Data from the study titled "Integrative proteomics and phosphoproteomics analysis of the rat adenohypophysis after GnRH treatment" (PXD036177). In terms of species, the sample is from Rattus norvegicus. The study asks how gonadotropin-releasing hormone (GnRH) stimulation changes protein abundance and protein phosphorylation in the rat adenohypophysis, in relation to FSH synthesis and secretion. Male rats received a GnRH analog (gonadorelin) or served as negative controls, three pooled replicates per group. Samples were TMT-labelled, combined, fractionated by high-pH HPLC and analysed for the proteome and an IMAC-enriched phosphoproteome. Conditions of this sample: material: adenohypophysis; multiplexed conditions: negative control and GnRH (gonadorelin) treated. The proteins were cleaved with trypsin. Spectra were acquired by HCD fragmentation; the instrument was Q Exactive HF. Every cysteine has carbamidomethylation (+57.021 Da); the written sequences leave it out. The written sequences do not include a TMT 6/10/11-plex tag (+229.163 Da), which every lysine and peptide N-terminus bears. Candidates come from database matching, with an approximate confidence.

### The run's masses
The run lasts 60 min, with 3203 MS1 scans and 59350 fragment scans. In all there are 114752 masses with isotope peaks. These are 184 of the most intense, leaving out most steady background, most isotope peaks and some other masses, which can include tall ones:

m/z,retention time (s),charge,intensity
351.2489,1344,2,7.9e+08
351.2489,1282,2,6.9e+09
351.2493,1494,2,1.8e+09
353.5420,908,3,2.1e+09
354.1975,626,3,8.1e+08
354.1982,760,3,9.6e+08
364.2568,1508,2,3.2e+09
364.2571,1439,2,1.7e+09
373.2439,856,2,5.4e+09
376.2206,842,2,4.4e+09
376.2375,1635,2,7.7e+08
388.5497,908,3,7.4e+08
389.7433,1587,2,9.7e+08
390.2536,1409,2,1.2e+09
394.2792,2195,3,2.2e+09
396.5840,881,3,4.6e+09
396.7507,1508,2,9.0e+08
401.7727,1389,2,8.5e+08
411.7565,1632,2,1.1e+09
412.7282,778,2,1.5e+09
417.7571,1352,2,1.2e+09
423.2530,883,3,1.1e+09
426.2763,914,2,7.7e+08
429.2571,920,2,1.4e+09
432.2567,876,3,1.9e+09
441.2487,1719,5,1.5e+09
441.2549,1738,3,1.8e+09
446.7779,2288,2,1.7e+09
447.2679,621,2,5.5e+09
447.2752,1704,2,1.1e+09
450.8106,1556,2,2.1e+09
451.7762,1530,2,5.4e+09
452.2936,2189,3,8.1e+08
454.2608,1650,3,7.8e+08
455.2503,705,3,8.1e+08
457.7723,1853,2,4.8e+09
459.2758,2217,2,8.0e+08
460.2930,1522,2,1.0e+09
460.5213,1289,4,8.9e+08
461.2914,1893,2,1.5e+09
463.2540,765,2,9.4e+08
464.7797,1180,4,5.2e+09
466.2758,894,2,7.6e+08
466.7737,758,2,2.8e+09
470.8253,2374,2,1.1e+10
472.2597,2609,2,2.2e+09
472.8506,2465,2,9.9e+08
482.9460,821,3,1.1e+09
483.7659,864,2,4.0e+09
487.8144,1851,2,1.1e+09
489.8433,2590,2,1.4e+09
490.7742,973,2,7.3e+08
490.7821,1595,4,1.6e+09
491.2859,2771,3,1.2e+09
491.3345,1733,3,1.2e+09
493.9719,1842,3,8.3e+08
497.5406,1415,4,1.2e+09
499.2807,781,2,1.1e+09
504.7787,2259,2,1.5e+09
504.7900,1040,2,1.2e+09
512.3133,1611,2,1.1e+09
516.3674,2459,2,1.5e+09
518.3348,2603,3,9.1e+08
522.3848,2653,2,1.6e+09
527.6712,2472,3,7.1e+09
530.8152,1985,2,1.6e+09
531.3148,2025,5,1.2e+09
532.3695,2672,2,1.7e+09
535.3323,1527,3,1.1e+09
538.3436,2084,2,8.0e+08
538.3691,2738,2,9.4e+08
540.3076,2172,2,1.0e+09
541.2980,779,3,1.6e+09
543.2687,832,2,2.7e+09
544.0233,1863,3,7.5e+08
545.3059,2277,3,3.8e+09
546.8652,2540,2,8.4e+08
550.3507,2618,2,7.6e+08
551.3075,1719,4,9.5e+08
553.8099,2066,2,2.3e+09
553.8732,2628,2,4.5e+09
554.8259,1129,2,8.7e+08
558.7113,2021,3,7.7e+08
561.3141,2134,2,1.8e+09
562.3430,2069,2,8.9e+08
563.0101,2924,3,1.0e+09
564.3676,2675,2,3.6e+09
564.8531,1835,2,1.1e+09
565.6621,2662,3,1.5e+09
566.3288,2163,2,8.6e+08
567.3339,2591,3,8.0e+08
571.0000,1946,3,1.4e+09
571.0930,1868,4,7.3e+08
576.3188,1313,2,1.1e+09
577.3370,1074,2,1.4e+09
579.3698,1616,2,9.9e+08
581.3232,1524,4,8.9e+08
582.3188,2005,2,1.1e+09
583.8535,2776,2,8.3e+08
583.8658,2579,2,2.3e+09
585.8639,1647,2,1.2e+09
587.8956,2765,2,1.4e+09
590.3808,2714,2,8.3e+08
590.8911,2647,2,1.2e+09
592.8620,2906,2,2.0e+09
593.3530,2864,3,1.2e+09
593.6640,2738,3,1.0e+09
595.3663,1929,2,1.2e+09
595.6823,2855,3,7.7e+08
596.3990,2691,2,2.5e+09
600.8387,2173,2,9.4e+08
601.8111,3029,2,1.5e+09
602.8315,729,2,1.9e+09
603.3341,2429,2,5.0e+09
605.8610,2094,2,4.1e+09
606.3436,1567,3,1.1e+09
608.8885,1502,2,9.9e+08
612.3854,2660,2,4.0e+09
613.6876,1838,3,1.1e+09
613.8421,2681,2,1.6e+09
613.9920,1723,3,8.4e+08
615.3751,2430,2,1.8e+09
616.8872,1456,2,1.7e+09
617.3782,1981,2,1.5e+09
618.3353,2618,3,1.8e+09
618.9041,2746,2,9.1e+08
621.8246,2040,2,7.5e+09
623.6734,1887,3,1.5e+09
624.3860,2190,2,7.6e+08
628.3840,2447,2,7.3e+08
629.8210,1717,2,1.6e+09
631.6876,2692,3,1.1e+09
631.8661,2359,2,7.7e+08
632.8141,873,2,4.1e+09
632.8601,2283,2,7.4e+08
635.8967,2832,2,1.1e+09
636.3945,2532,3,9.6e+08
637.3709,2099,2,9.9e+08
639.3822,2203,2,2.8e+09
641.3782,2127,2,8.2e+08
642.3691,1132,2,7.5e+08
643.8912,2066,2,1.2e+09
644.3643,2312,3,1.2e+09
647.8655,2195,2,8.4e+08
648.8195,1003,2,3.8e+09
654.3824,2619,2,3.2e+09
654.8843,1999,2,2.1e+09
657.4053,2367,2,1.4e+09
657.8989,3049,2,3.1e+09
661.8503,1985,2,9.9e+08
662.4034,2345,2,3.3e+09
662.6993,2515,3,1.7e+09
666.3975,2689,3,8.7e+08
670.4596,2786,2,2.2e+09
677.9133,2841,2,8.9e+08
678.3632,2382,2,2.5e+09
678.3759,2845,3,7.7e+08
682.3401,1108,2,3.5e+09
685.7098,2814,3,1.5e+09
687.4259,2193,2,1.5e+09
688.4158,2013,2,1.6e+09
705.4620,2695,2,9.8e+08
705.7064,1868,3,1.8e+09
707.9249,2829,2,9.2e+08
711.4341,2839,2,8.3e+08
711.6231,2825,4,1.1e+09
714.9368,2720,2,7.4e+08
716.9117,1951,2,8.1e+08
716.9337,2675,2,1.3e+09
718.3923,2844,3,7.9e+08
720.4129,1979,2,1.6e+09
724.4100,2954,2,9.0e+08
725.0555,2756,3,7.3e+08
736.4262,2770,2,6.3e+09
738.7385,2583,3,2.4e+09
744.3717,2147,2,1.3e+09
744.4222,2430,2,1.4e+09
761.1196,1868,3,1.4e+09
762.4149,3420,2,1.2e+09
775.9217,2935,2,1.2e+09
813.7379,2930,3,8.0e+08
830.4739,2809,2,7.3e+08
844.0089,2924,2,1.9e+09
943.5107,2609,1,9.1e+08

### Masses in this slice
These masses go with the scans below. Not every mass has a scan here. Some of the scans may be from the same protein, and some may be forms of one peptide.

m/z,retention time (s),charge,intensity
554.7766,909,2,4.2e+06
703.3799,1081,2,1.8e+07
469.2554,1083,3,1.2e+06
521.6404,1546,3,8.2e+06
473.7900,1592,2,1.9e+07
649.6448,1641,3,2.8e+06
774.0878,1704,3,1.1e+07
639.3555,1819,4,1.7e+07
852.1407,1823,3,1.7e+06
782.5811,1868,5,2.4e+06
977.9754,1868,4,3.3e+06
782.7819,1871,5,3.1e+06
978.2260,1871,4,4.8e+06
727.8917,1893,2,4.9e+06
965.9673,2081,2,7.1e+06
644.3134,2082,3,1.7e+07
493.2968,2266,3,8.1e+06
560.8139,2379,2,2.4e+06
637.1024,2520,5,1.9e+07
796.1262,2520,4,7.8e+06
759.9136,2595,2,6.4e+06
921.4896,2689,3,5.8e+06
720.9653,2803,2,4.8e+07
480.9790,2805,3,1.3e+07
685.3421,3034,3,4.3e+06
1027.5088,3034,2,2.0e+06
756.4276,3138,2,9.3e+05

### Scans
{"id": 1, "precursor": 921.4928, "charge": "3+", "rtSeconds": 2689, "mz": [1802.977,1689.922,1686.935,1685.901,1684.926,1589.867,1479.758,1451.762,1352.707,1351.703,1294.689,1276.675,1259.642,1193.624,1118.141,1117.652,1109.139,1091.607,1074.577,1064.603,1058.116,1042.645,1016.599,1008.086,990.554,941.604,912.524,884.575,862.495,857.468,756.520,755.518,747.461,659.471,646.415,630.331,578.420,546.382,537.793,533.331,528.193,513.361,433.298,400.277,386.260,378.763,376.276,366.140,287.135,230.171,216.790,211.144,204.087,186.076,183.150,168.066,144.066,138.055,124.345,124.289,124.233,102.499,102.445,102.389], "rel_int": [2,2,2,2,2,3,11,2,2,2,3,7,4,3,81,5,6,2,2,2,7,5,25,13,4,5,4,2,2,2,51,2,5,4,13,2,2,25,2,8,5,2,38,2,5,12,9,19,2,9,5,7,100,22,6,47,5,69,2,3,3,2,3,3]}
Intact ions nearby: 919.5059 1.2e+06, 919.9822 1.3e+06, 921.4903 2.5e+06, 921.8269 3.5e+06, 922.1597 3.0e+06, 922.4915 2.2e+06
Sequence: GVFITN[Glycan:HexNAc2Hex2]ETGQPLIGK
Conf.: probable, 90%
Next best: nothing close
Protein: Lysosomal alpha-glucosidase (Gaa, Q6P7A9)
Peaks accounted for: 376.276 is y(1) | 433.298 is y(2) | 546.382 is y(3) | 659.471 is y(4) | 756.520 is y(5) | 378.763 is y(5) 2+ | 884.575 is y(6) | 941.604 is y(7) | 1042.645 is y(8) | 386.260 is b(2) | 533.331 is b(3) | 646.415 is b(4) | 747.461 is b(5) | 990.554 is b(7) | 1091.607 is b(8) | 1276.675 is b(10) | 1074.577 is b(8)-NH3 | 1259.642 is b(10)-NH3 | 138.055 is HexNAc fragment oxonium | 144.066 is HexNAc fragment oxonium | 168.066 is HexNAc-2H2O oxonium | 186.076 is HexNAc-H2O oxonium | 204.087 is HexNAc oxonium | 366.140 is HexHexNAc oxonium | 528.193 is Hex2HexNAc oxonium | 1016.599 is Y0 2+ | 1118.141 is Y1 2+ | 183.150 is PL-CO internal | 211.144 is PL internal | 287.135 is TGQ internal | 230.171 is cleaved tag

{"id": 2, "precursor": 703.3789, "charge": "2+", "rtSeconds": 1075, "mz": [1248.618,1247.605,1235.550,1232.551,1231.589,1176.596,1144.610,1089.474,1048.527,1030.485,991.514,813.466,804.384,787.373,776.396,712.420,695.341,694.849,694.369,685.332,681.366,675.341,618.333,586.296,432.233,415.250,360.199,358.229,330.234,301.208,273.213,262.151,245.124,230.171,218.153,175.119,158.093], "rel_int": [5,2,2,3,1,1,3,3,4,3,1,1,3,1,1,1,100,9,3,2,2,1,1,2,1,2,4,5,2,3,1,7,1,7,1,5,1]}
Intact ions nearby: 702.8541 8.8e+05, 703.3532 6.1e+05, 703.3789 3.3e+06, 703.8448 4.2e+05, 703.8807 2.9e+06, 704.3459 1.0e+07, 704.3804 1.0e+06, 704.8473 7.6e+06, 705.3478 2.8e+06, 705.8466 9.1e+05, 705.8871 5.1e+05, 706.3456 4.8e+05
Sequence: QGPSLTTTESR
Conf.: confident, 99%
Next best: nothing close
Protein: Lysosomal alpha-glucosidase (Gaa, Q6P7A9)
Peaks accounted for: 175.119 is y(1) | 262.151 is y(2) | 991.514 is y(9) | 1048.527 is y(10) | 358.229 is b(1) | 415.250 is b(2) | 712.420 is b(5) | 813.466 is b(6) | 1144.610 is b(9) | 158.093 is y(1)-NH3 | 245.124 is y(2)-NH3 | 330.234 is a(1) | 694.369 is precursor-H2O 2+ | 230.171 is cleaved tag

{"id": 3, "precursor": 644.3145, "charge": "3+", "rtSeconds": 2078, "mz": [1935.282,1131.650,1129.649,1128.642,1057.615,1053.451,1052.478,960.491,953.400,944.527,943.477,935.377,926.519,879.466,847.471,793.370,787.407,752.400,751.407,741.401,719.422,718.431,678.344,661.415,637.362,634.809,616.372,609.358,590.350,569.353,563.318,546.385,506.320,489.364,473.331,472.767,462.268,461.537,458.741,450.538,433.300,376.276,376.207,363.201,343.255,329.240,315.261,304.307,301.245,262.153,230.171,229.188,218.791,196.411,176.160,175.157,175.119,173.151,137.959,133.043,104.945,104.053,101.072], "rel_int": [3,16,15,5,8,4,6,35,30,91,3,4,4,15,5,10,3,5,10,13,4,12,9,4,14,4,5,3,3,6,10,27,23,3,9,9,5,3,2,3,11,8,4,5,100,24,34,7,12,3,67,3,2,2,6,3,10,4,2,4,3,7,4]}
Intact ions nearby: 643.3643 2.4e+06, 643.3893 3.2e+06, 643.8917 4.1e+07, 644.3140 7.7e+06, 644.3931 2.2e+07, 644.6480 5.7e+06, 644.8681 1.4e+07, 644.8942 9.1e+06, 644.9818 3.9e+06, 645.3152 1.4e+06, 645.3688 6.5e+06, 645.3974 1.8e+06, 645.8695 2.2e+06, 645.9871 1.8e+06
Sequence: IYMNQVCDDTVTSR
Conf.: confident, 99%
Next best: nothing close
Protein: Armadillo repeat-containing X-linked protein 3 (Armcx3, Q5XID7)
Peaks accounted for: 175.119 is y(1) | 262.153 is y(2) | 363.201 is y(3) | 462.268 is y(4) | 563.318 is y(5) | 678.344 is y(6) | 793.370 is y(7) | 953.400 is y(8) | 1052.478 is y(9) | 343.255 is b(1) | 506.320 is b(2) | 637.362 is b(3) | 751.407 is b(4) | 879.466 is b(5) | 315.261 is a(1) | 609.358 is a(3) | 101.072 is imm. Q | 104.053 is imm. M | 133.043 is imm. C(cam) | 230.171 is cleaved tag
Probable co-eluting peptide: LPEGDLGK, charge 2, m/z 643.89; its peaks: 376.276 is y(1) | 433.300 is y(2) | 546.385 is y(3) | 569.353 is b(3) | 661.415 is y(4) | 718.431 is y(5) | 741.401 is b(5) | 847.471 is y(6) | 944.527 is y(7)

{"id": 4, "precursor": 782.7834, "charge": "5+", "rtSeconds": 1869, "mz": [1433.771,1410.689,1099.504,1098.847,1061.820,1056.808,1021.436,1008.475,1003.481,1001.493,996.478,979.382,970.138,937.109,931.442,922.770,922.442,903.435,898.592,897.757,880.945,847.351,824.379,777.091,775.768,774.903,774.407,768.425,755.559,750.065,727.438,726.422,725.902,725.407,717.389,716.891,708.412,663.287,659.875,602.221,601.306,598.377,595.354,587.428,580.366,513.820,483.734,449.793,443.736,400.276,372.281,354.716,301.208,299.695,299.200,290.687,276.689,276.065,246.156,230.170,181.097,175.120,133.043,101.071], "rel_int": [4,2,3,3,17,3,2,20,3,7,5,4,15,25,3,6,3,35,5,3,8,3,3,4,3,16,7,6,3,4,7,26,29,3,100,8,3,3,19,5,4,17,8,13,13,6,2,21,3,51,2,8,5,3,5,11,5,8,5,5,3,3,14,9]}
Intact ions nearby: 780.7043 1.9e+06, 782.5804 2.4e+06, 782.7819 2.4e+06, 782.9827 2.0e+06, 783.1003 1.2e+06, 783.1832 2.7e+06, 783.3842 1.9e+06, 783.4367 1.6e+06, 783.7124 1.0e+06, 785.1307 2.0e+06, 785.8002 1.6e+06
Sequence: AVPTQCDVTPNSRFDCAPDKGITQEQCEAR picked at isotope +1
Conf.: confident, 98%
Next best: nothing close
Protein: Lysosomal alpha-glucosidase (Gaa, Q6P7A9)
Peaks accounted for: 175.120 is y(1) | 246.156 is y(2) | 663.287 is y(5) | 1021.436 is y(8) | 774.903 is y(11) 2+ | 880.945 is y(13) 2+ | 996.478 is y(15) 2+ | 903.435 is y(21) 3+ | 937.109 is y(22) 3+ | 970.138 is y(23) 3+ | 1008.475 is y(24) 3+ | 1061.820 is y(25) 3+ | 301.208 is b(1) | 400.276 is b(2) | 598.377 is b(4) | 1001.493 is b(7) | 580.366 is b(4)-H2O | 372.281 is a(2) | 276.065 is CD internal | 602.221 is PTQCD internal | 101.071 is imm. Q | 133.043 is imm. C(cam) | 230.170 is cleaved tag

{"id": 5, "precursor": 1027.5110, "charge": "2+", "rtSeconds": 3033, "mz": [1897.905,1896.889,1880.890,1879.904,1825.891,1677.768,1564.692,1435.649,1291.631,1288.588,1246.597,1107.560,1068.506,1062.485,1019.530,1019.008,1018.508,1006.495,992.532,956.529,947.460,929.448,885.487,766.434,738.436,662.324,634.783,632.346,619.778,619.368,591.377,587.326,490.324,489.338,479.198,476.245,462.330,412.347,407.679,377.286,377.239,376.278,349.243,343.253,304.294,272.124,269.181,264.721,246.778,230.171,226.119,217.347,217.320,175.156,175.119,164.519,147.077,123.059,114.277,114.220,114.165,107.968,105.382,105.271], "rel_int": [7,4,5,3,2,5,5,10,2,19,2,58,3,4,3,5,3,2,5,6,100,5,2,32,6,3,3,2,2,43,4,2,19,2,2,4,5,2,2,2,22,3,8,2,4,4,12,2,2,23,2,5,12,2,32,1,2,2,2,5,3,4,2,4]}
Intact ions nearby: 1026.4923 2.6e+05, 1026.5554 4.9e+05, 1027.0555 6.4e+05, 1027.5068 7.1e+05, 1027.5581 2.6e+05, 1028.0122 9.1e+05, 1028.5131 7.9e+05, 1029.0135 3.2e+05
Sequence: FLEFPEDPSTWSVDR
Conf.: confident, 99%
Next best: nothing close
Protein: Lysosomal alpha-glucosidase (Gaa, Q6P7A9)
Peaks accounted for: 175.119 is y(1) | 476.245 is y(4) | 662.324 is y(5) | 947.460 is y(8) | 1062.485 is y(9) | 1288.588 is y(11) | 1435.649 is y(12) | 1564.692 is y(13) | 1677.768 is y(14) | 377.239 is b(1) | 490.324 is b(2) | 619.368 is b(3) | 766.434 is b(4) | 992.532 is b(6) | 1107.560 is b(7) | 1291.631 is b(9) | 1879.904 is b(14) | 929.448 is y(8)-H2O | 349.243 is a(1) | 462.330 is a(2) | 591.377 is a(3) | 738.436 is a(4) | 1018.508 is precursor-H2O 2+ | 1019.008 is precursor-NH3 2+ | 230.171 is cleaved tag

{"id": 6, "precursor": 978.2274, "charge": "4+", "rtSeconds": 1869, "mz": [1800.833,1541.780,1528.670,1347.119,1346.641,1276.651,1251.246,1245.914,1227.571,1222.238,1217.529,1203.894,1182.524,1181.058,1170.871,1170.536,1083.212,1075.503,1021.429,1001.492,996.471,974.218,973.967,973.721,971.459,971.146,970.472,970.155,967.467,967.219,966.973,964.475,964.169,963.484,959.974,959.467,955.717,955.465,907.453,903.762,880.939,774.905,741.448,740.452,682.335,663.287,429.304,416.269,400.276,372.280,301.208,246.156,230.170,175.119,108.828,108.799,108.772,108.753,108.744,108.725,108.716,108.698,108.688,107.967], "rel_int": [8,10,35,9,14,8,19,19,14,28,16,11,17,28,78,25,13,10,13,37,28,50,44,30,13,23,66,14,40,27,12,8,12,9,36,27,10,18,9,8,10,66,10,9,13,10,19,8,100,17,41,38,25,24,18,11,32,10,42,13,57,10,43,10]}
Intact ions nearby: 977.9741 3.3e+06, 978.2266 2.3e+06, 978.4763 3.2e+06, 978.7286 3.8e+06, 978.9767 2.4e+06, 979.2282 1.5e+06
Sequence: AVPTQCDVTPNSRFDCAPDKGITQEQCEAR picked at isotope +1
Conf.: probable, 90%
Next best: nothing close
Protein: Lysosomal alpha-glucosidase (Gaa, Q6P7A9)
Peaks accounted for: 175.119 is y(1) | 246.156 is y(2) | 663.287 is y(5) | 1021.429 is y(8) | 774.905 is y(11) 2+ | 880.939 is y(13) 2+ | 996.471 is y(15) 2+ | 1170.536 is y(28) 3+ | 301.208 is b(1) | 400.276 is b(2) | 1001.492 is b(7) | 959.467 is b(15) 2+ | 963.484 is b(22) 3+ | 907.453 is y(14)-H2O 2+ | 372.280 is a(2) | 973.721 is precursor-NH3 4+ | 740.452 is PDKGI internal | 230.170 is cleaved tag | 959.974 is b(15) 2+ isotope | 973.967 is precursor-NH3 4+ isotope | 974.218 is precursor-NH3 4+ 2nd isotope | 1170.871 is y(28) 3+ isotope

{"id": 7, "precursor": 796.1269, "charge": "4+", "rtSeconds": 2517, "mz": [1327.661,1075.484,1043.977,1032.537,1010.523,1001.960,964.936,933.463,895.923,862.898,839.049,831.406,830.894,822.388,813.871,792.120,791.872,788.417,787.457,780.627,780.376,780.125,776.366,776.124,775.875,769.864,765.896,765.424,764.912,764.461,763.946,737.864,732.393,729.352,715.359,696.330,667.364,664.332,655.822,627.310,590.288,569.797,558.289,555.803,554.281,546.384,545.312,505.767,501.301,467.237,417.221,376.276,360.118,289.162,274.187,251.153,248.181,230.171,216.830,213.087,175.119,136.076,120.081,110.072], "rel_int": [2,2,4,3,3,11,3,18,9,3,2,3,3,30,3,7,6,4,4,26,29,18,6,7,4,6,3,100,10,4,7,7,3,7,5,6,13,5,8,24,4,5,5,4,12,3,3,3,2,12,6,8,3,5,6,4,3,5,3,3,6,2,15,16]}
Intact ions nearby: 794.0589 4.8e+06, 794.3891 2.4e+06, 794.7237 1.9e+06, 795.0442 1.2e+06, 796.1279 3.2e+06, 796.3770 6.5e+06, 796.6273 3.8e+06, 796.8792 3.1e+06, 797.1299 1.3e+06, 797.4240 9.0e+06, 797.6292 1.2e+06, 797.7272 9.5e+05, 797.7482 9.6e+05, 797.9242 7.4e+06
Sequence: RDFTFNQDGFADFPDM[Oxidation]VHELHQGGR
Conf.: confident, 99%
Next best: nothing close
Protein: Lysosomal alpha-glucosidase (Gaa, Q6P7A9)
Peaks accounted for: 175.119 is y(1) | 289.162 is y(3) | 417.221 is y(4) | 554.281 is y(5) | 667.364 is y(6) | 933.463 is y(8) | 467.237 is y(8) 2+ | 1032.537 is y(9) | 590.288 is y(10) 2+ | 696.330 is y(12) 2+ | 769.864 is y(13) 2+ | 862.898 is y(15) 2+ | 964.936 is y(17) 2+ | 501.301 is b(2) | 251.153 is b(2) 2+ | 1010.523 is b(6) | 505.767 is b(6) 2+ | 569.797 is b(7) 2+ | 627.310 is b(8) 2+ | 655.822 is b(9) 2+ | 729.352 is b(10) 2+ | 822.388 is b(12) 2+ | 895.923 is b(13) 2+ | 1001.960 is b(15) 2+ | 1075.484 is b(16) 2+ | 839.049 is b(19) 3+ | 558.289 is y(10)-CH4SO 2+ | 1327.661 is y(12)-CH4SO | 664.332 is y(12)-CH4SO 2+ | 737.864 is y(13)-CH4SO 2+ | 830.894 is y(15)-CH4SO 2+ | 732.393 is b(4)-NH3 | 813.871 is b(12)-NH3 2+ | 780.125 is precursor-CH4SO 4+ | 791.872 is precursor-NH3 4+ | 213.087 is PD internal | 110.072 is imm. H | 120.081 is imm. F | 230.171 is cleaved tag | 780.376 is precursor-CH4SO 4+ isotope | 780.627 is precursor-CH4SO 4+ 2nd isotope | 792.120 is precursor-NH3 4+ isotope

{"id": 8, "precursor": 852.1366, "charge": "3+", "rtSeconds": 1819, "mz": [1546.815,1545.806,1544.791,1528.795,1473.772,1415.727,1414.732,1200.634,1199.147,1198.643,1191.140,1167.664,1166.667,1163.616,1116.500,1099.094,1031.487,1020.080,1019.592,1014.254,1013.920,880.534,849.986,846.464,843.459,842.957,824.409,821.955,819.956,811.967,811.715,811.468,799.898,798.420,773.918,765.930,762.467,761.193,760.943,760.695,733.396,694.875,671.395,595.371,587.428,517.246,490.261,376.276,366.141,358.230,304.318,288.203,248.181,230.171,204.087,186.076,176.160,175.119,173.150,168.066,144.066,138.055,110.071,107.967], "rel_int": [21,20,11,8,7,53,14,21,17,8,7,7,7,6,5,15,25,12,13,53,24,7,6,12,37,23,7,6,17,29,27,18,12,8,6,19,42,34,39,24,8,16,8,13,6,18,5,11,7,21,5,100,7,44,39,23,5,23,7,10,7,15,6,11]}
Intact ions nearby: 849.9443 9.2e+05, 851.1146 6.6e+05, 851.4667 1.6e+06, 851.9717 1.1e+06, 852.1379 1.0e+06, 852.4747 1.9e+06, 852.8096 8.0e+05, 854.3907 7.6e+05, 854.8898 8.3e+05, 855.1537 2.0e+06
Sequence: QPPKPPQIHYCDVCK
Conf.: possible, 60%
Next best: nothing close
Protein: Zinc finger RNA-binding protein (Zfr, Q562A2), if the peptide is right
Peaks accounted for: 376.276 is y(1) | 1099.094 is y(14) 2+ | 358.230 is b(1) | 846.464 is precursor-NH3 3+ | 110.071 is imm. H | 230.171 is cleaved tag

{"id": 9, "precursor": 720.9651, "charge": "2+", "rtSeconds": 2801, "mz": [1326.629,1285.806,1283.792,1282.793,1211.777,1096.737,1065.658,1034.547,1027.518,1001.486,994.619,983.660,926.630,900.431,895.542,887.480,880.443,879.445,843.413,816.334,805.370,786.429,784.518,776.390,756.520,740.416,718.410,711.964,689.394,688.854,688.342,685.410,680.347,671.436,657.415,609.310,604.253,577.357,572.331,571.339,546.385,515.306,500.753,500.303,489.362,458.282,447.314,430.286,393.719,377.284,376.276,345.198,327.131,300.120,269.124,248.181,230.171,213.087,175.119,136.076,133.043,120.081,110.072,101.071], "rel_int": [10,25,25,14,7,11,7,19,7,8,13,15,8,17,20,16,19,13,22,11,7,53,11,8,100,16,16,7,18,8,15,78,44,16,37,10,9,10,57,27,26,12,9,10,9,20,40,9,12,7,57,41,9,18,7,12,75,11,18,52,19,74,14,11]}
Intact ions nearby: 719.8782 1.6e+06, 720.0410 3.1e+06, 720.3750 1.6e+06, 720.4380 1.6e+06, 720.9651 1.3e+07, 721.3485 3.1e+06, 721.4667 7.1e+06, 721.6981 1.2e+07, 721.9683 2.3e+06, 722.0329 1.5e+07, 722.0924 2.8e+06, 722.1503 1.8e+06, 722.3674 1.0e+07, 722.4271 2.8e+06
Sequence: DLGGLPIVAK
Conf.: confident, 99%
Next best: nothing close
Protein: Armadillo repeat-containing X-linked protein 3 (Armcx3, Q5XID7)
Peaks accounted for: 376.276 is y(1) | 447.314 is y(2) | 546.385 is y(3) | 756.520 is y(5) | 926.630 is y(7) | 983.660 is y(8) | 1096.737 is y(9) | 345.198 is b(1) | 458.282 is b(2) | 515.306 is b(3) | 572.331 is b(4) | 685.410 is b(5) | 895.542 is b(7) | 994.619 is b(8) | 1065.658 is b(9) | 430.286 is a(2) | 657.415 is a(5) | 711.964 is precursor-H2O 2+ | 230.171 is cleaved tag
Probable co-eluting peptide: YESAYGTQFTPCQLLR, charge 3, m/z 721.70; its peaks: 175.119 is y(1) | 609.310 is b(3) | 680.347 is b(4) | 786.429 is y(6) | 843.413 is b(5) | 887.480 is y(7) | 900.431 is b(6) | 1001.486 is b(7) | 1034.547 is y(8)

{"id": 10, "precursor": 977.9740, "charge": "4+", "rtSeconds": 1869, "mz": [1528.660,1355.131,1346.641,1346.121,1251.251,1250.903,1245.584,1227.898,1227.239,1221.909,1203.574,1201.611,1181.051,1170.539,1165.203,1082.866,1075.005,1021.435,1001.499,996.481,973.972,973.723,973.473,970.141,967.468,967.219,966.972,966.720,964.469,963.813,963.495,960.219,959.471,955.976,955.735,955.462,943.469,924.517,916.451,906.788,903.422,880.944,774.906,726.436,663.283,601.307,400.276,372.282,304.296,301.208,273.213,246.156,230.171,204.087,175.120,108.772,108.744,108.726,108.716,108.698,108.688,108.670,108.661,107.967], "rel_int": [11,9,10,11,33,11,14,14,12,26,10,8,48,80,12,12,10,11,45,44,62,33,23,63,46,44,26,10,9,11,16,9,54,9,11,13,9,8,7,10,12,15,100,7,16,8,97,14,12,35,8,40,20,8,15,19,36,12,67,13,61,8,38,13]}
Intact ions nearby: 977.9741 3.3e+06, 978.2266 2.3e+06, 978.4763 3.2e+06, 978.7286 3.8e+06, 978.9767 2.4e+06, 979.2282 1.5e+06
Sequence: AVPTQCDVTPNSRFDCAPDKGITQEQCEAR
Conf.: probable, 90%
Next best: nothing close
Protein: Lysosomal alpha-glucosidase (Gaa, Q6P7A9)
Peaks accounted for: 175.120 is y(1) | 246.156 is y(2) | 663.283 is y(5) | 1021.435 is y(8) | 774.906 is y(11) 2+ | 880.944 is y(13) 2+ | 916.451 is y(14) 2+ | 996.481 is y(15) 2+ | 903.422 is y(21) 3+ | 970.141 is y(23) 3+ | 1170.539 is y(28) 3+ | 1203.574 is y(29) 3+ | 301.208 is b(1) | 400.276 is b(2) | 726.436 is b(5) | 1001.499 is b(7) | 1201.611 is b(9) | 959.471 is b(15) 2+ | 1075.005 is b(17) 2+ | 1181.051 is b(19) 2+ | 906.788 is b(20) 3+ | 963.495 is b(22) 3+ | 1082.866 is b(25) 3+ | 1221.909 is b(28) 3+ | 1245.584 is b(29) 3+ | 1346.121 is y(21)-NH3 2+ | 273.213 is a(1) | 372.282 is a(2) | 973.473 is precursor-H2O 4+ | 973.723 is precursor-NH3 4+ | 230.171 is cleaved tag | 973.972 is precursor-NH3 4+ isotope

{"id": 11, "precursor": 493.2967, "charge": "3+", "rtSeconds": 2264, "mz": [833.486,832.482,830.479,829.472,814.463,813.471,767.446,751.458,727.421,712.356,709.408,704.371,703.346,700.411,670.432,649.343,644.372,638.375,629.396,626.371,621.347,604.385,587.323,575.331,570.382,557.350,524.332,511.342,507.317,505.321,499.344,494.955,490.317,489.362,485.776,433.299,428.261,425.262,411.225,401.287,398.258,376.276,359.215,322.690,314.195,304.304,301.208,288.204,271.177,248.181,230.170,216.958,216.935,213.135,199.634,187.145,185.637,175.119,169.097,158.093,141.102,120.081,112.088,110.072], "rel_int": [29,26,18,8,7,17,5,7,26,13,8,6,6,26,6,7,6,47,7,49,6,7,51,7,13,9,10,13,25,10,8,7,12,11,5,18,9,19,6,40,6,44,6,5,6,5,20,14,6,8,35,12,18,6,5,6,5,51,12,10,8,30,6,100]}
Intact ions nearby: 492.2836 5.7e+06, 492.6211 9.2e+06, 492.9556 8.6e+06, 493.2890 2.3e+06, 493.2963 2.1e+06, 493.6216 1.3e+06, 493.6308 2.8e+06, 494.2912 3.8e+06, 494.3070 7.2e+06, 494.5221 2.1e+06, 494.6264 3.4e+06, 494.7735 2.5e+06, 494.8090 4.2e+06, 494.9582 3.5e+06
Sequence: APLDTINVHLR
Conf.: confident, 99%
Next best: nothing close
Protein: Lysosomal alpha-glucosidase (Gaa, Q6P7A9)
Peaks accounted for: 175.119 is y(1) | 288.204 is y(2) | 425.262 is y(3) | 213.135 is y(3) 2+ | 524.332 is y(4) | 638.375 is y(5) | 751.458 is y(6) | 301.208 is b(1) | 398.258 is b(2) | 511.342 is b(3) | 626.371 is b(4) | 727.421 is b(5) | 158.093 is y(1)-NH3 | 271.177 is y(2)-NH3 | 621.347 is y(5)-NH3 | 709.408 is b(5)-H2O | 587.323 is b(9)-NH3 2+ | 110.072 is imm. H | 112.088 is imm. R-NH3 | 230.170 is cleaved tag

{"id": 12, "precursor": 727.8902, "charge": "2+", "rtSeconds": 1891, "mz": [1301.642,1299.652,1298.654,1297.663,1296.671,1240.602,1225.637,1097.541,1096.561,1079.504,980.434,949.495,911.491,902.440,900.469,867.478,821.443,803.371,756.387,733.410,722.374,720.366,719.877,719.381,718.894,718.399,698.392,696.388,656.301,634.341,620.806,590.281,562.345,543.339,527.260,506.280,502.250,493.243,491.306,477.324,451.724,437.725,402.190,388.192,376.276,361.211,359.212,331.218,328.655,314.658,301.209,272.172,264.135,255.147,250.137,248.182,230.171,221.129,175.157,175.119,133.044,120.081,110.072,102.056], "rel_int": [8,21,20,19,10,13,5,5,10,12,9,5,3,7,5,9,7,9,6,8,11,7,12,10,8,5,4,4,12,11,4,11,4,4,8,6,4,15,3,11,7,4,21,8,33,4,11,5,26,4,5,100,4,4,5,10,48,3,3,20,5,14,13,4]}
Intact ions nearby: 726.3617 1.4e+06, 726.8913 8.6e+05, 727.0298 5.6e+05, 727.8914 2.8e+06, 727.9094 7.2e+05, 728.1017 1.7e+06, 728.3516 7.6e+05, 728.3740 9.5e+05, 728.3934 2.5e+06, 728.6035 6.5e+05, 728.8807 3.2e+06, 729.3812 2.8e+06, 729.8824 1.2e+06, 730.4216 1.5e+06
Sequence: EFQVCADK
Conf.: confident, 99%
Next best: nothing close
Protein: Armadillo repeat-containing X-linked protein 3 (Armcx3, Q5XID7)
Peaks accounted for: 376.276 is y(1) | 491.306 is y(2) | 562.345 is y(3) | 722.374 is y(4) | 821.443 is y(5) | 949.495 is y(6) | 1096.561 is y(7) | 359.212 is b(1) | 506.280 is b(2) | 634.341 is b(3) | 733.410 is b(4) | 1079.504 is b(7) | 331.218 is a(1) | 718.894 is precursor-H2O 2+ | 719.381 is precursor-NH3 2+ | 102.056 is imm. E | 120.081 is imm. F | 133.044 is imm. C(cam) | 230.171 is cleaved tag | 719.877 is precursor-NH3 2+ isotope

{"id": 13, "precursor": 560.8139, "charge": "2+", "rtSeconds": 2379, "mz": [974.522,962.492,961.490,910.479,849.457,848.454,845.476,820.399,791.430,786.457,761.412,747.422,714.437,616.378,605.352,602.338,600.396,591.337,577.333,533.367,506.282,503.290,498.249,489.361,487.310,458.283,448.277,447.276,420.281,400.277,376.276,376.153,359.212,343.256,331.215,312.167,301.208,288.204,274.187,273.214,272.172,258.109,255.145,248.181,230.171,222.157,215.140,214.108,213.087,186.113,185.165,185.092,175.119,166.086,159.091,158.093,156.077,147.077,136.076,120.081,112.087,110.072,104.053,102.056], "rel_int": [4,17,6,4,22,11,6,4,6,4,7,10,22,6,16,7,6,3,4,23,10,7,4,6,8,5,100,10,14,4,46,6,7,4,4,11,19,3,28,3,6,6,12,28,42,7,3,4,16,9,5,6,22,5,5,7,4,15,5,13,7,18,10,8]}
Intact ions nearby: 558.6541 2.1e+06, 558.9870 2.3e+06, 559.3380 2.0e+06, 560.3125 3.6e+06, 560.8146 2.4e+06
Sequence: EFVWGPR picked at isotope +1
Conf.: confident, 99%
Next best: nothing close
Protein: Opioid growth factor receptor (Ogfr, Q9QXY4)
Peaks accounted for: 175.119 is y(1) | 272.172 is y(2) | 761.412 is y(6) | 359.212 is b(1) | 506.282 is b(2) | 605.352 is b(3) | 791.430 is b(4) | 848.454 is b(5) | 158.093 is y(1)-NH3 | 255.145 is y(2)-NH3 | 312.167 is y(3)-NH3 | 498.249 is y(4)-NH3 | 331.215 is a(1) | 102.056 is imm. E | 112.087 is imm. R-NH3 | 120.081 is imm. F | 159.091 is imm. W | 230.171 is cleaved tag | 849.457 is b(5) isotope

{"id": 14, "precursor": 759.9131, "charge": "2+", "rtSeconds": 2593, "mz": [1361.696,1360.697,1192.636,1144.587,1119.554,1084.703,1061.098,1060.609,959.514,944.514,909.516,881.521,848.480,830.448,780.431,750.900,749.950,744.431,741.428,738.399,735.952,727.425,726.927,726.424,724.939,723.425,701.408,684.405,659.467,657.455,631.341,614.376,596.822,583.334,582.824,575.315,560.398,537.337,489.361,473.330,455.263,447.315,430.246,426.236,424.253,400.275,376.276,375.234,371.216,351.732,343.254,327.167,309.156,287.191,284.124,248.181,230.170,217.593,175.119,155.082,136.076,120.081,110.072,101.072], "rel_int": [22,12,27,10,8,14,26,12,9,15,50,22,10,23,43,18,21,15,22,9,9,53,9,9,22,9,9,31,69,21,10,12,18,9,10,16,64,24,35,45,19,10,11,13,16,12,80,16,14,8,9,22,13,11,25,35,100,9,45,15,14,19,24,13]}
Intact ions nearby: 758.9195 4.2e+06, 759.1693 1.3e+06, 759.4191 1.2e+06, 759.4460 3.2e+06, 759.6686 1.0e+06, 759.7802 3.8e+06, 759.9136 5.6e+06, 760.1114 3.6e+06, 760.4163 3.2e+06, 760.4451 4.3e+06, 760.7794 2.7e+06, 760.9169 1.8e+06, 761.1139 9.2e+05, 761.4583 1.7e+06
Sequence: GLCAIAQ[Deamidated]AESLR
Conf.: probable, 90%
Next best: nothing close
Protein: Small ribosomal subunit protein uS3 (Rps3, P62909)
Peaks accounted for: 175.119 is y(1) | 375.234 is y(3) | 575.315 is y(5) | 959.514 is y(9) | 1119.554 is y(10) | 287.191 is b(1) | 400.275 is b(2) | 631.341 is b(4) | 744.431 is b(5) | 944.514 is b(7) | 1144.587 is b(9) | 726.424 is b(5)-H2O | 750.900 is precursor-H2O 2+ | 230.170 is cleaved tag

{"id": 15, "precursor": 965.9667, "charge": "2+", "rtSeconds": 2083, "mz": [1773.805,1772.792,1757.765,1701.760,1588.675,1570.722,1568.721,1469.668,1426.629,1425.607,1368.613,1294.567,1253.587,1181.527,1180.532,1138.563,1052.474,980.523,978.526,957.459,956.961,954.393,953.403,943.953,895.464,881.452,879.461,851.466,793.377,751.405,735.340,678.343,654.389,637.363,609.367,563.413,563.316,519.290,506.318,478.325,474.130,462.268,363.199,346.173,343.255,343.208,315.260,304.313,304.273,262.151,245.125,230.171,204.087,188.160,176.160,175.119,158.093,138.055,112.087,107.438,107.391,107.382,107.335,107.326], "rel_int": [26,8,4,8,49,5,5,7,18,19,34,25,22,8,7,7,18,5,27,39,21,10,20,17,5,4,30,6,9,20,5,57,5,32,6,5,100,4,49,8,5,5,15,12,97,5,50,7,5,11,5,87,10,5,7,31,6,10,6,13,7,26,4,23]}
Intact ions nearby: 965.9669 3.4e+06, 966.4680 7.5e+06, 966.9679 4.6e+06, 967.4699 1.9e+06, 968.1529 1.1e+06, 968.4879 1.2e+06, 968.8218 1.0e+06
Same neutral mass as scan 3, in a different charge state and at about the same time. Shared peaks include scan 3's y(2), y(3), y(4), y(5), y(6), y(7), y(8) and y(9).
Sequence: IYMNQVCDDTVTSR
Conf.: confident, 99%
Next best: nothing close
Protein: Armadillo repeat-containing X-linked protein 3 (Armcx3, Q5XID7)
Peaks accounted for: 175.119 is y(1) | 262.151 is y(2) | 363.199 is y(3) | 462.268 is y(4) | 563.316 is y(5) | 678.343 is y(6) | 793.377 is y(7) | 953.403 is y(8) | 1052.474 is y(9) | 1180.532 is y(10) | 1294.567 is y(11) | 1425.607 is y(12) | 1588.675 is y(13) | 343.255 is b(1) | 506.318 is b(2) | 637.363 is b(3) | 751.405 is b(4) | 879.461 is b(5) | 978.526 is b(6) | 1138.563 is b(7) | 1253.587 is b(8) | 1368.613 is b(9) | 1469.668 is b(10) | 1568.721 is b(11) | 158.093 is y(1)-NH3 | 245.125 is y(2)-NH3 | 346.173 is y(3)-NH3 | 315.260 is a(1) | 478.325 is a(2) | 609.367 is a(3) | 851.466 is a(5) | 956.961 is precursor-H2O 2+ | 957.459 is precursor-NH3 2+ | 112.087 is imm. R-NH3 | 230.171 is cleaved tag | 1181.527 is y(10) isotope

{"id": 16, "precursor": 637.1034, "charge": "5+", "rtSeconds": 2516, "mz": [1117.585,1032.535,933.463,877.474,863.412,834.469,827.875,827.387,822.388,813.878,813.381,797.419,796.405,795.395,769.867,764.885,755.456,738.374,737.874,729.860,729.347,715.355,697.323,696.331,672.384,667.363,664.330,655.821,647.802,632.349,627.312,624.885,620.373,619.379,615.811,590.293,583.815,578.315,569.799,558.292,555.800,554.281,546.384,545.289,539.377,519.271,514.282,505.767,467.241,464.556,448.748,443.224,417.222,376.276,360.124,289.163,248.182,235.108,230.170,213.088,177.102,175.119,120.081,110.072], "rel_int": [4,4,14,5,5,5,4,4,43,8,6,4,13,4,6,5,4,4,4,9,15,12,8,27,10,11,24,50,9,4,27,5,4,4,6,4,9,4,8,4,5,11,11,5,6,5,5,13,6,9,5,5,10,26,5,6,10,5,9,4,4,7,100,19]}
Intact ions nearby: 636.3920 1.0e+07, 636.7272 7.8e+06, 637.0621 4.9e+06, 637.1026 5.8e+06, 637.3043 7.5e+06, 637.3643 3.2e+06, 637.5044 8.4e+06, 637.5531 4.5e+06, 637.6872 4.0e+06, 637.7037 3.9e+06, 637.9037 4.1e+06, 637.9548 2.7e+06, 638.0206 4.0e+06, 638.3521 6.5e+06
The same neutral mass as scan 7, in a different charge state and at about the same time. The peaks in common include that scan's y(5), y(6), y(8), y(8) 2+, y(9), y(10) 2+, y(12) 2+ and y(13) 2+.
Sequence: RDFTFNQDGFADFPDM[Oxidation]VHELHQGGR
Conf.: confident, 99%
Next best: nothing close
Protein: Lysosomal alpha-glucosidase (Gaa, Q6P7A9)
Peaks accounted for: 175.119 is y(1) | 289.163 is y(3) | 417.222 is y(4) | 554.281 is y(5) | 667.363 is y(6) | 796.405 is y(7) | 933.463 is y(8) | 467.241 is y(8) 2+ | 1032.535 is y(9) | 590.293 is y(10) 2+ | 647.802 is y(11) 2+ | 696.331 is y(12) 2+ | 464.556 is y(12) 3+ | 769.867 is y(13) 2+ | 827.387 is y(14) 2+ | 448.748 is b(5) 2+ | 505.767 is b(6) 2+ | 569.799 is b(7) 2+ | 627.312 is b(8) 2+ | 655.821 is b(9) 2+ | 729.347 is b(10) 2+ | 764.885 is b(11) 2+ | 822.388 is b(12) 2+ | 558.292 is y(10)-CH4SO 2+ | 664.330 is y(12)-CH4SO 2+ | 813.381 is b(12)-H2O 2+ | 813.878 is b(12)-NH3 2+ | 620.373 is a(3) | 213.088 is PD internal | 360.124 is PDM[Oxidation] internal | 110.072 is imm. H | 120.081 is imm. F | 230.170 is cleaved tag

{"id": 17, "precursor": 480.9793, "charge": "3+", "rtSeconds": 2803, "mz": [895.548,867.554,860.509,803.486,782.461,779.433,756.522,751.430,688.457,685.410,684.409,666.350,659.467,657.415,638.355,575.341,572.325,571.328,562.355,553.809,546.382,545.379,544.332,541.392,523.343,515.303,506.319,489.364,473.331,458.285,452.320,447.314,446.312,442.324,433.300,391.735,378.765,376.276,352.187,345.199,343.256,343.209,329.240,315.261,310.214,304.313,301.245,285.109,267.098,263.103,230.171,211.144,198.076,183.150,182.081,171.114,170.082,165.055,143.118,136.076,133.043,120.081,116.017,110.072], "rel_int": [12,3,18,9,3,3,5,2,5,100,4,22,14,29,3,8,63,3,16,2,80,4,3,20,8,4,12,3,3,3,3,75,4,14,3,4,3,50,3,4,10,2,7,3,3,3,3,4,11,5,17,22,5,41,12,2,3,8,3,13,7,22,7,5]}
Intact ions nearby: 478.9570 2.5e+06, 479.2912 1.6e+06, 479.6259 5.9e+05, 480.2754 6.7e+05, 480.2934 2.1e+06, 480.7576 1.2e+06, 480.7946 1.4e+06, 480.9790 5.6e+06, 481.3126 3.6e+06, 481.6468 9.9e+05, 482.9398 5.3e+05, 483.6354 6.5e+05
Same neutral mass as scan 9, in a different charge state and at about the same time. Shared peaks include scan 9's b(3), b(4), b(5), b(7), y(1), y(2), y(3) and y(5).
Sequence: DLGGLPIVAK
Conf.: confident, 99%
Next best: nothing close
Protein: Armadillo repeat-containing X-linked protein 3 (Armcx3, Q5XID7)
Peaks accounted for: 376.276 is y(1) | 447.314 is y(2) | 546.382 is y(3) | 659.467 is y(4) | 756.522 is y(5) | 378.765 is y(5) 2+ | 345.199 is b(1) | 458.285 is b(2) | 515.303 is b(3) | 572.325 is b(4) | 685.410 is b(5) | 782.461 is b(6) | 895.548 is b(7) | 544.332 is a(4) | 657.415 is a(5) | 867.554 is a(7) | 143.118 is LG-CO internal | 171.114 is LG internal | 183.150 is LP-CO internal | 211.144 is LP internal | 310.214 is PIV internal | 230.171 is cleaved tag

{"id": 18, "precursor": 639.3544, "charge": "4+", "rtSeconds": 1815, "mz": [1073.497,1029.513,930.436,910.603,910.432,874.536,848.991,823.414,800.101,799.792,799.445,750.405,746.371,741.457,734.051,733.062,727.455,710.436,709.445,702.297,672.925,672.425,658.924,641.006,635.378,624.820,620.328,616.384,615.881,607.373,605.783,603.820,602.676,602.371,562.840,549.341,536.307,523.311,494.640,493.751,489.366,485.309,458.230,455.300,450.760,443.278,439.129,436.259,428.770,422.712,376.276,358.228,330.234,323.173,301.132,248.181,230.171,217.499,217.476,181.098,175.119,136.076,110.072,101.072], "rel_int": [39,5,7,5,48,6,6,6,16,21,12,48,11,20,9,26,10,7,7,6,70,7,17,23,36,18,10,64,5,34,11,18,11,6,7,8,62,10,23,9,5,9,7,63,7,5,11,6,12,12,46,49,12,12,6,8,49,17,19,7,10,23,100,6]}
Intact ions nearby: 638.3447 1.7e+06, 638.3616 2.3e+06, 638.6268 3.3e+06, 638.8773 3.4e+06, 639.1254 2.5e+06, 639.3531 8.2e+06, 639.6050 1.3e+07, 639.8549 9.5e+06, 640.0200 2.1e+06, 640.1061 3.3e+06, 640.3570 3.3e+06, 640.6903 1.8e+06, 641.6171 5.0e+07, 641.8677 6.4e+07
Sequence: QPPKPPQIHYCDVCK
Conf.: confident, 99%
Next best: nothing close
Protein: Zinc finger RNA-binding protein (Zfr, Q562A2)
Peaks accounted for: 376.276 is y(1) | 536.307 is y(2) | 635.378 is y(3) | 750.405 is y(4) | 910.432 is y(5) | 1073.497 is y(6) | 605.783 is y(7) 2+ | 823.414 is y(11) 2+ | 733.062 is y(14) 3+ | 358.228 is b(1) | 455.300 is b(4) 2+ | 616.384 is b(7) 2+ | 672.925 is b(8) 2+ | 741.457 is b(9) 2+ | 494.640 is b(9) 3+ | 607.373 is b(7)-H2O 2+ | 330.234 is a(1) | 301.132 is HY internal | 323.173 is PPQ internal | 436.259 is PPQI internal | 439.129 is YCD internal | 874.536 is PPKPPQ internal | 101.072 is imm. Q | 110.072 is imm. H | 136.076 is imm. Y | 230.171 is cleaved tag

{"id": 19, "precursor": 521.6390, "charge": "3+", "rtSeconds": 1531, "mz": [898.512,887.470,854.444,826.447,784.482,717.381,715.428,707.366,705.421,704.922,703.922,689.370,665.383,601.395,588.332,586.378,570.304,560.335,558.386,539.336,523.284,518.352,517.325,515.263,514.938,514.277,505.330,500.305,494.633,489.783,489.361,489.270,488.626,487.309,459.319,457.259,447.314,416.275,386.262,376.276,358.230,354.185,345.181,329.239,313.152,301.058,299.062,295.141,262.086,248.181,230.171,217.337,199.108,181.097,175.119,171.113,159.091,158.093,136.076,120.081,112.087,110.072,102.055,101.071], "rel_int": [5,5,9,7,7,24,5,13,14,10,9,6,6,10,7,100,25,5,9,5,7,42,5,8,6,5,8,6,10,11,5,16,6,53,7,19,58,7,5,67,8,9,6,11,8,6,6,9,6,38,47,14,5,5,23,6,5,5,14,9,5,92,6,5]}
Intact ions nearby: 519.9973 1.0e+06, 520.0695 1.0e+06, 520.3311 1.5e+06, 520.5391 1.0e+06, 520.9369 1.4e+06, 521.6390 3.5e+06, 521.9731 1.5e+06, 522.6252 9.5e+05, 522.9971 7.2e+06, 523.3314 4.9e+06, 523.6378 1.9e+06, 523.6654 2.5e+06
Sequence: VSAVPTNM[Oxidation]AAK
Conf.: confident, 99%
Next best: nothing close
Protein: Zinc finger RNA-binding protein (Zfr, Q562A2)
Peaks accounted for: 376.276 is y(1) | 447.314 is y(2) | 518.352 is y(3) | 665.383 is y(4) | 489.270 is y(7) 2+ | 329.239 is b(1) | 416.275 is b(2) | 487.309 is b(3) | 586.378 is b(4) | 784.482 is b(6) | 898.512 is b(7) | 715.428 is y(5)-CH4SO | 459.319 is a(3) | 558.386 is a(4) | 500.305 is precursor-CH4SO 3+ | 295.141 is PTN-H2O internal | 313.152 is PTN internal | 230.171 is cleaved tag

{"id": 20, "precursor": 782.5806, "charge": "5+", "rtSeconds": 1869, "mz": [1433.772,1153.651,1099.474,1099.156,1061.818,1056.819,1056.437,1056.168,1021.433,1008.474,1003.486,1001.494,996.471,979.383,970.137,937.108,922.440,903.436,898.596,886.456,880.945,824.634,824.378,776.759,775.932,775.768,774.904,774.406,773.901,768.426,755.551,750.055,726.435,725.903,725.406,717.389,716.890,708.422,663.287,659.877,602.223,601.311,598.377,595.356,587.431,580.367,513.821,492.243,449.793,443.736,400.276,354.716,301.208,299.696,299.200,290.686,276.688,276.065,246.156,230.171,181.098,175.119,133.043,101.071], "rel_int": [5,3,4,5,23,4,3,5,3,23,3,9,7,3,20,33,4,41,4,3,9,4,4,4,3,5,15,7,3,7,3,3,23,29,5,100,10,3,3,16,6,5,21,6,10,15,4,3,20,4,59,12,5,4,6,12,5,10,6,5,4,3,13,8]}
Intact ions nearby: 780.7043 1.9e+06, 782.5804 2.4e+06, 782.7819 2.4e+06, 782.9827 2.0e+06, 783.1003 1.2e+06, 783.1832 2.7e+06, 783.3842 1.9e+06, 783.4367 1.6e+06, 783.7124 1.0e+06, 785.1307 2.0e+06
Same neutral mass as scan 10, at another charge and at about the same time. Recurring here: scan 10's y(2), y(5), y(8), y(11) 2+, y(13) 2+, y(15) 2+, y(21) 3+ and y(23) 3+.
Sequence: AVPTQCDVTPNSRFDCAPDKGITQEQCEAR
Conf.: confident, 99%
Next best: nothing close
Protein: Lysosomal alpha-glucosidase (Gaa, Q6P7A9)
Peaks accounted for: 175.119 is y(1) | 246.156 is y(2) | 663.287 is y(5) | 1021.433 is y(8) | 774.904 is y(11) 2+ | 880.945 is y(13) 2+ | 996.471 is y(15) 2+ | 903.436 is y(21) 3+ | 937.108 is y(22) 3+ | 970.137 is y(23) 3+ | 1008.474 is y(24) 3+ | 1061.818 is y(25) 3+ | 301.208 is b(1) | 400.276 is b(2) | 598.377 is b(4) | 726.435 is b(5) | 886.456 is b(6) | 1001.494 is b(7) | 580.367 is b(4)-H2O | 708.422 is b(5)-H2O | 276.065 is CD internal | 602.223 is PTQCD internal | 101.071 is imm. Q | 133.043 is imm. C(cam) | 230.171 is cleaved tag

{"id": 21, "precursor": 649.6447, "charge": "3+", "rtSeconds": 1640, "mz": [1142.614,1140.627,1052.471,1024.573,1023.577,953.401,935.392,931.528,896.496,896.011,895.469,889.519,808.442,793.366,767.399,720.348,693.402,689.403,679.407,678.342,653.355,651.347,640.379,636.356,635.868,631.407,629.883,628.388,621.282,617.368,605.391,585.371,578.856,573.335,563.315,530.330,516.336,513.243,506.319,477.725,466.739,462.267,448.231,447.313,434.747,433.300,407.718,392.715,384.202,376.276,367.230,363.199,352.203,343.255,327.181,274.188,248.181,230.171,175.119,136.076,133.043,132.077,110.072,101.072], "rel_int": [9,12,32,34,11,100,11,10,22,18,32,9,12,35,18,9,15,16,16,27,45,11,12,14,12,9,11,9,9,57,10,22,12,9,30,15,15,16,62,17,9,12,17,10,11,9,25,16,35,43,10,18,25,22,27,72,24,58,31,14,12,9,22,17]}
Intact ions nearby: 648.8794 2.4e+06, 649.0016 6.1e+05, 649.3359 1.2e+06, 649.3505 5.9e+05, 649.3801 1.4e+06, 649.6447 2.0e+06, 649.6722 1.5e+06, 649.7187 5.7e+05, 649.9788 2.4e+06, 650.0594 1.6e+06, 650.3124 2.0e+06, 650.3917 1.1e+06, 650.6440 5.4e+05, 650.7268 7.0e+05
Against scan 3, this peptide measures about 15.99 Da heavier. Recurring here: scan 3's y(1), y(3), y(4), y(5), y(6), y(7), y(8) and y(9). Shifted by that mass: scan 3's b(3) to 653.355, b(4) to 767.399.
Sequence: IYM[Oxidation]NQVCDDTVTSR
Conf.: confident, 99%
Next best: nothing close
Protein: Armadillo repeat-containing X-linked protein 3 (Armcx3, Q5XID7)
Peaks accounted for: 175.119 is y(1) | 363.199 is y(3) | 462.267 is y(4) | 563.315 is y(5) | 678.342 is y(6) | 793.366 is y(7) | 953.401 is y(8) | 1052.471 is y(9) | 343.255 is b(1) | 506.319 is b(2) | 653.355 is b(3) | 767.399 is b(4) | 935.392 is y(8)-H2O | 101.072 is imm. Q | 133.043 is imm. C(cam) | 136.076 is imm. Y | 230.171 is cleaved tag

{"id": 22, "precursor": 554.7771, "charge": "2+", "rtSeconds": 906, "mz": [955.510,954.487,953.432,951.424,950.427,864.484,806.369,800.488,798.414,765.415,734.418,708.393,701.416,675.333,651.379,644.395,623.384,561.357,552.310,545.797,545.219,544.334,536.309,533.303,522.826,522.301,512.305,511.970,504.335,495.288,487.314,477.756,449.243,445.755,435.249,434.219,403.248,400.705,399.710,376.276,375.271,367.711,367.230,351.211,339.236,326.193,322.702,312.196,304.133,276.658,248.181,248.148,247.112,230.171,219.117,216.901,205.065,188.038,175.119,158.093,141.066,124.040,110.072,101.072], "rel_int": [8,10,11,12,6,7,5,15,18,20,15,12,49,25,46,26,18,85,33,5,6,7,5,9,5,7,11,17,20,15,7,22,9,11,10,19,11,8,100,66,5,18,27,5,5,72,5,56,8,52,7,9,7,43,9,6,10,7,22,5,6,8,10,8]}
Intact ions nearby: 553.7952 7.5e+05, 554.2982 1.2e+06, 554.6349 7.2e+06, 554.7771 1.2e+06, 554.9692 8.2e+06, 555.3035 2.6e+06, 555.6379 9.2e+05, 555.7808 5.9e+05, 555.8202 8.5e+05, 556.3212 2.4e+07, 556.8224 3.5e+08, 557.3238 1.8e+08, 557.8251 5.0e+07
Sequence: AMQDMQR
Conf.: probable, 85%
Next best: nothing close
Protein: Opioid growth factor receptor (Ogfr, Q9QXY4)
Peaks accounted for: 175.119 is y(1) | 434.219 is y(3) | 675.333 is b(4) | 806.369 is b(5) | 158.093 is y(1)-NH3 | 101.072 is imm. Q | 230.171 is cleaved tag

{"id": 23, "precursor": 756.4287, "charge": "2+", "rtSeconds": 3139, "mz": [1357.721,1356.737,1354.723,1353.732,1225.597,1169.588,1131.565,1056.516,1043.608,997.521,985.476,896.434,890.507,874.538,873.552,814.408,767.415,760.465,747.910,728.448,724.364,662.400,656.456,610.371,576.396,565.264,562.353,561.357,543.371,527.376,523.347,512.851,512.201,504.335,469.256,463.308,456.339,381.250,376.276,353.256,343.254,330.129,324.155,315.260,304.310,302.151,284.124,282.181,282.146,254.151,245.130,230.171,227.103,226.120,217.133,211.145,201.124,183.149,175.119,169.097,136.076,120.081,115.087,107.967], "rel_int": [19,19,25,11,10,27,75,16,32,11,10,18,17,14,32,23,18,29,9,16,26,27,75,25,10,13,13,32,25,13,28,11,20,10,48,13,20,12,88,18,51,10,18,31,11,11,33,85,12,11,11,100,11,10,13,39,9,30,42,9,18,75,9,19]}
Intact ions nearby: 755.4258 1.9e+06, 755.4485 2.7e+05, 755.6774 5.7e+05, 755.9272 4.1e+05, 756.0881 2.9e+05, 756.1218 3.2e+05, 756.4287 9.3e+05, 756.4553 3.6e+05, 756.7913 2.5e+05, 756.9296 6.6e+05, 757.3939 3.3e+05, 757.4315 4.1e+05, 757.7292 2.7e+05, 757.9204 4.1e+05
Sequence: ILANSISDFFR
Conf.: confident, 99%
Next best: nothing close
Protein: Armadillo repeat-containing X-linked protein 3 (Armcx3, Q5XID7)
Peaks accounted for: 175.119 is y(1) | 469.256 is y(3) | 985.476 is y(8) | 1056.516 is y(9) | 1169.588 is y(10) | 343.254 is b(1) | 456.339 is b(2) | 527.376 is b(3) | 728.448 is b(5) | 315.260 is a(1) | 747.910 is precursor-NH3 2+ | 120.081 is imm. F | 230.171 is cleaved tag

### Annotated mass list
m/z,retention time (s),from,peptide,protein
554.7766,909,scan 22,AMQDMQR,Ogfr
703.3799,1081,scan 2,QGPSLTTTESR,Gaa
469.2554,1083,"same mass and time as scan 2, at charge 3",QGPSLTTTESR,Gaa
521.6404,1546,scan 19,VSAVPTNM[Oxidation]AAK,Zfr
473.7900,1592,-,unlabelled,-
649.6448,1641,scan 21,IYM[Oxidation]NQVCDDTVTSR,Armcx3
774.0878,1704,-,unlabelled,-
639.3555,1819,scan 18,QPPKPPQIHYCDVCK,Zfr
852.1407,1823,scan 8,QPPKPPQIHYCDVCK (uncertain),"Zfr, if the peptide is right"
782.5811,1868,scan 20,AVPTQCDVTPNSRFDCAPDKGITQEQCEAR,Gaa
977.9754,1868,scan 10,AVPTQCDVTPNSRFDCAPDKGITQEQCEAR,Gaa
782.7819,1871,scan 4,AVPTQCDVTPNSRFDCAPDKGITQEQCEAR picked at isotope +1,Gaa
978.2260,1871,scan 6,AVPTQCDVTPNSRFDCAPDKGITQEQCEAR picked at isotope +1,Gaa
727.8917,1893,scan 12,EFQVCADK,Armcx3
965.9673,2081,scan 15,IYMNQVCDDTVTSR,Armcx3
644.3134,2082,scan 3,IYMNQVCDDTVTSR,Armcx3
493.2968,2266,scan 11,APLDTINVHLR,Gaa
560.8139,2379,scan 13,EFVWGPR picked at isotope +1,Ogfr
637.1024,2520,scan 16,RDFTFNQDGFADFPDM[Oxidation]VHELHQGGR,Gaa
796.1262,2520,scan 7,RDFTFNQDGFADFPDM[Oxidation]VHELHQGGR,Gaa
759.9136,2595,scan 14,GLCAIAQ[Deamidated]AESLR,Rps3
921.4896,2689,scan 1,GVFITN[Glycan:HexNAc2Hex2]ETGQPLIGK,Gaa
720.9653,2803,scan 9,DLGGLPIVAK,Armcx3
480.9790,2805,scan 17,DLGGLPIVAK,Armcx3
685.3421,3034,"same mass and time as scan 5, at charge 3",FLEFPEDPSTWSVDR,Gaa
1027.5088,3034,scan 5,FLEFPEDPSTWSVDR,Gaa
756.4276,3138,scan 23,ILANSISDFFR,Armcx3

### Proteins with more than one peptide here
- Scans 1, 2, 4, 5, 6, 7, 10, 11, 16 and 20: 6 peptides of Lysosomal alpha-glucosidase (Gaa, Q6P7A9). These scans cover residues 77-106, 412-436, 465-479, 728-742, 810-820 and 828-838 of its 953 residues.
- Scans 3, 9, 12, 15, 17, 21 and 23: 4 peptides of Armadillo repeat-containing X-linked protein 3 (Armcx3, Q5XID7). These scans cover residues 161-170, 202-215, 240-250 and 339-346 of its 379 residues.
- Scans 13 and 22: 2 peptides of Opioid growth factor receptor (Ogfr, Q9QXY4). These scans cover residues 58-64 and 273-279 of its 580 residues.
- Scans 18 and 19: 2 peptides of Zinc finger RNA-binding protein (Zfr, Q562A2). These scans cover residues 323-337 and 483-493 of its 1073 residues. Scan 8 may belong here too.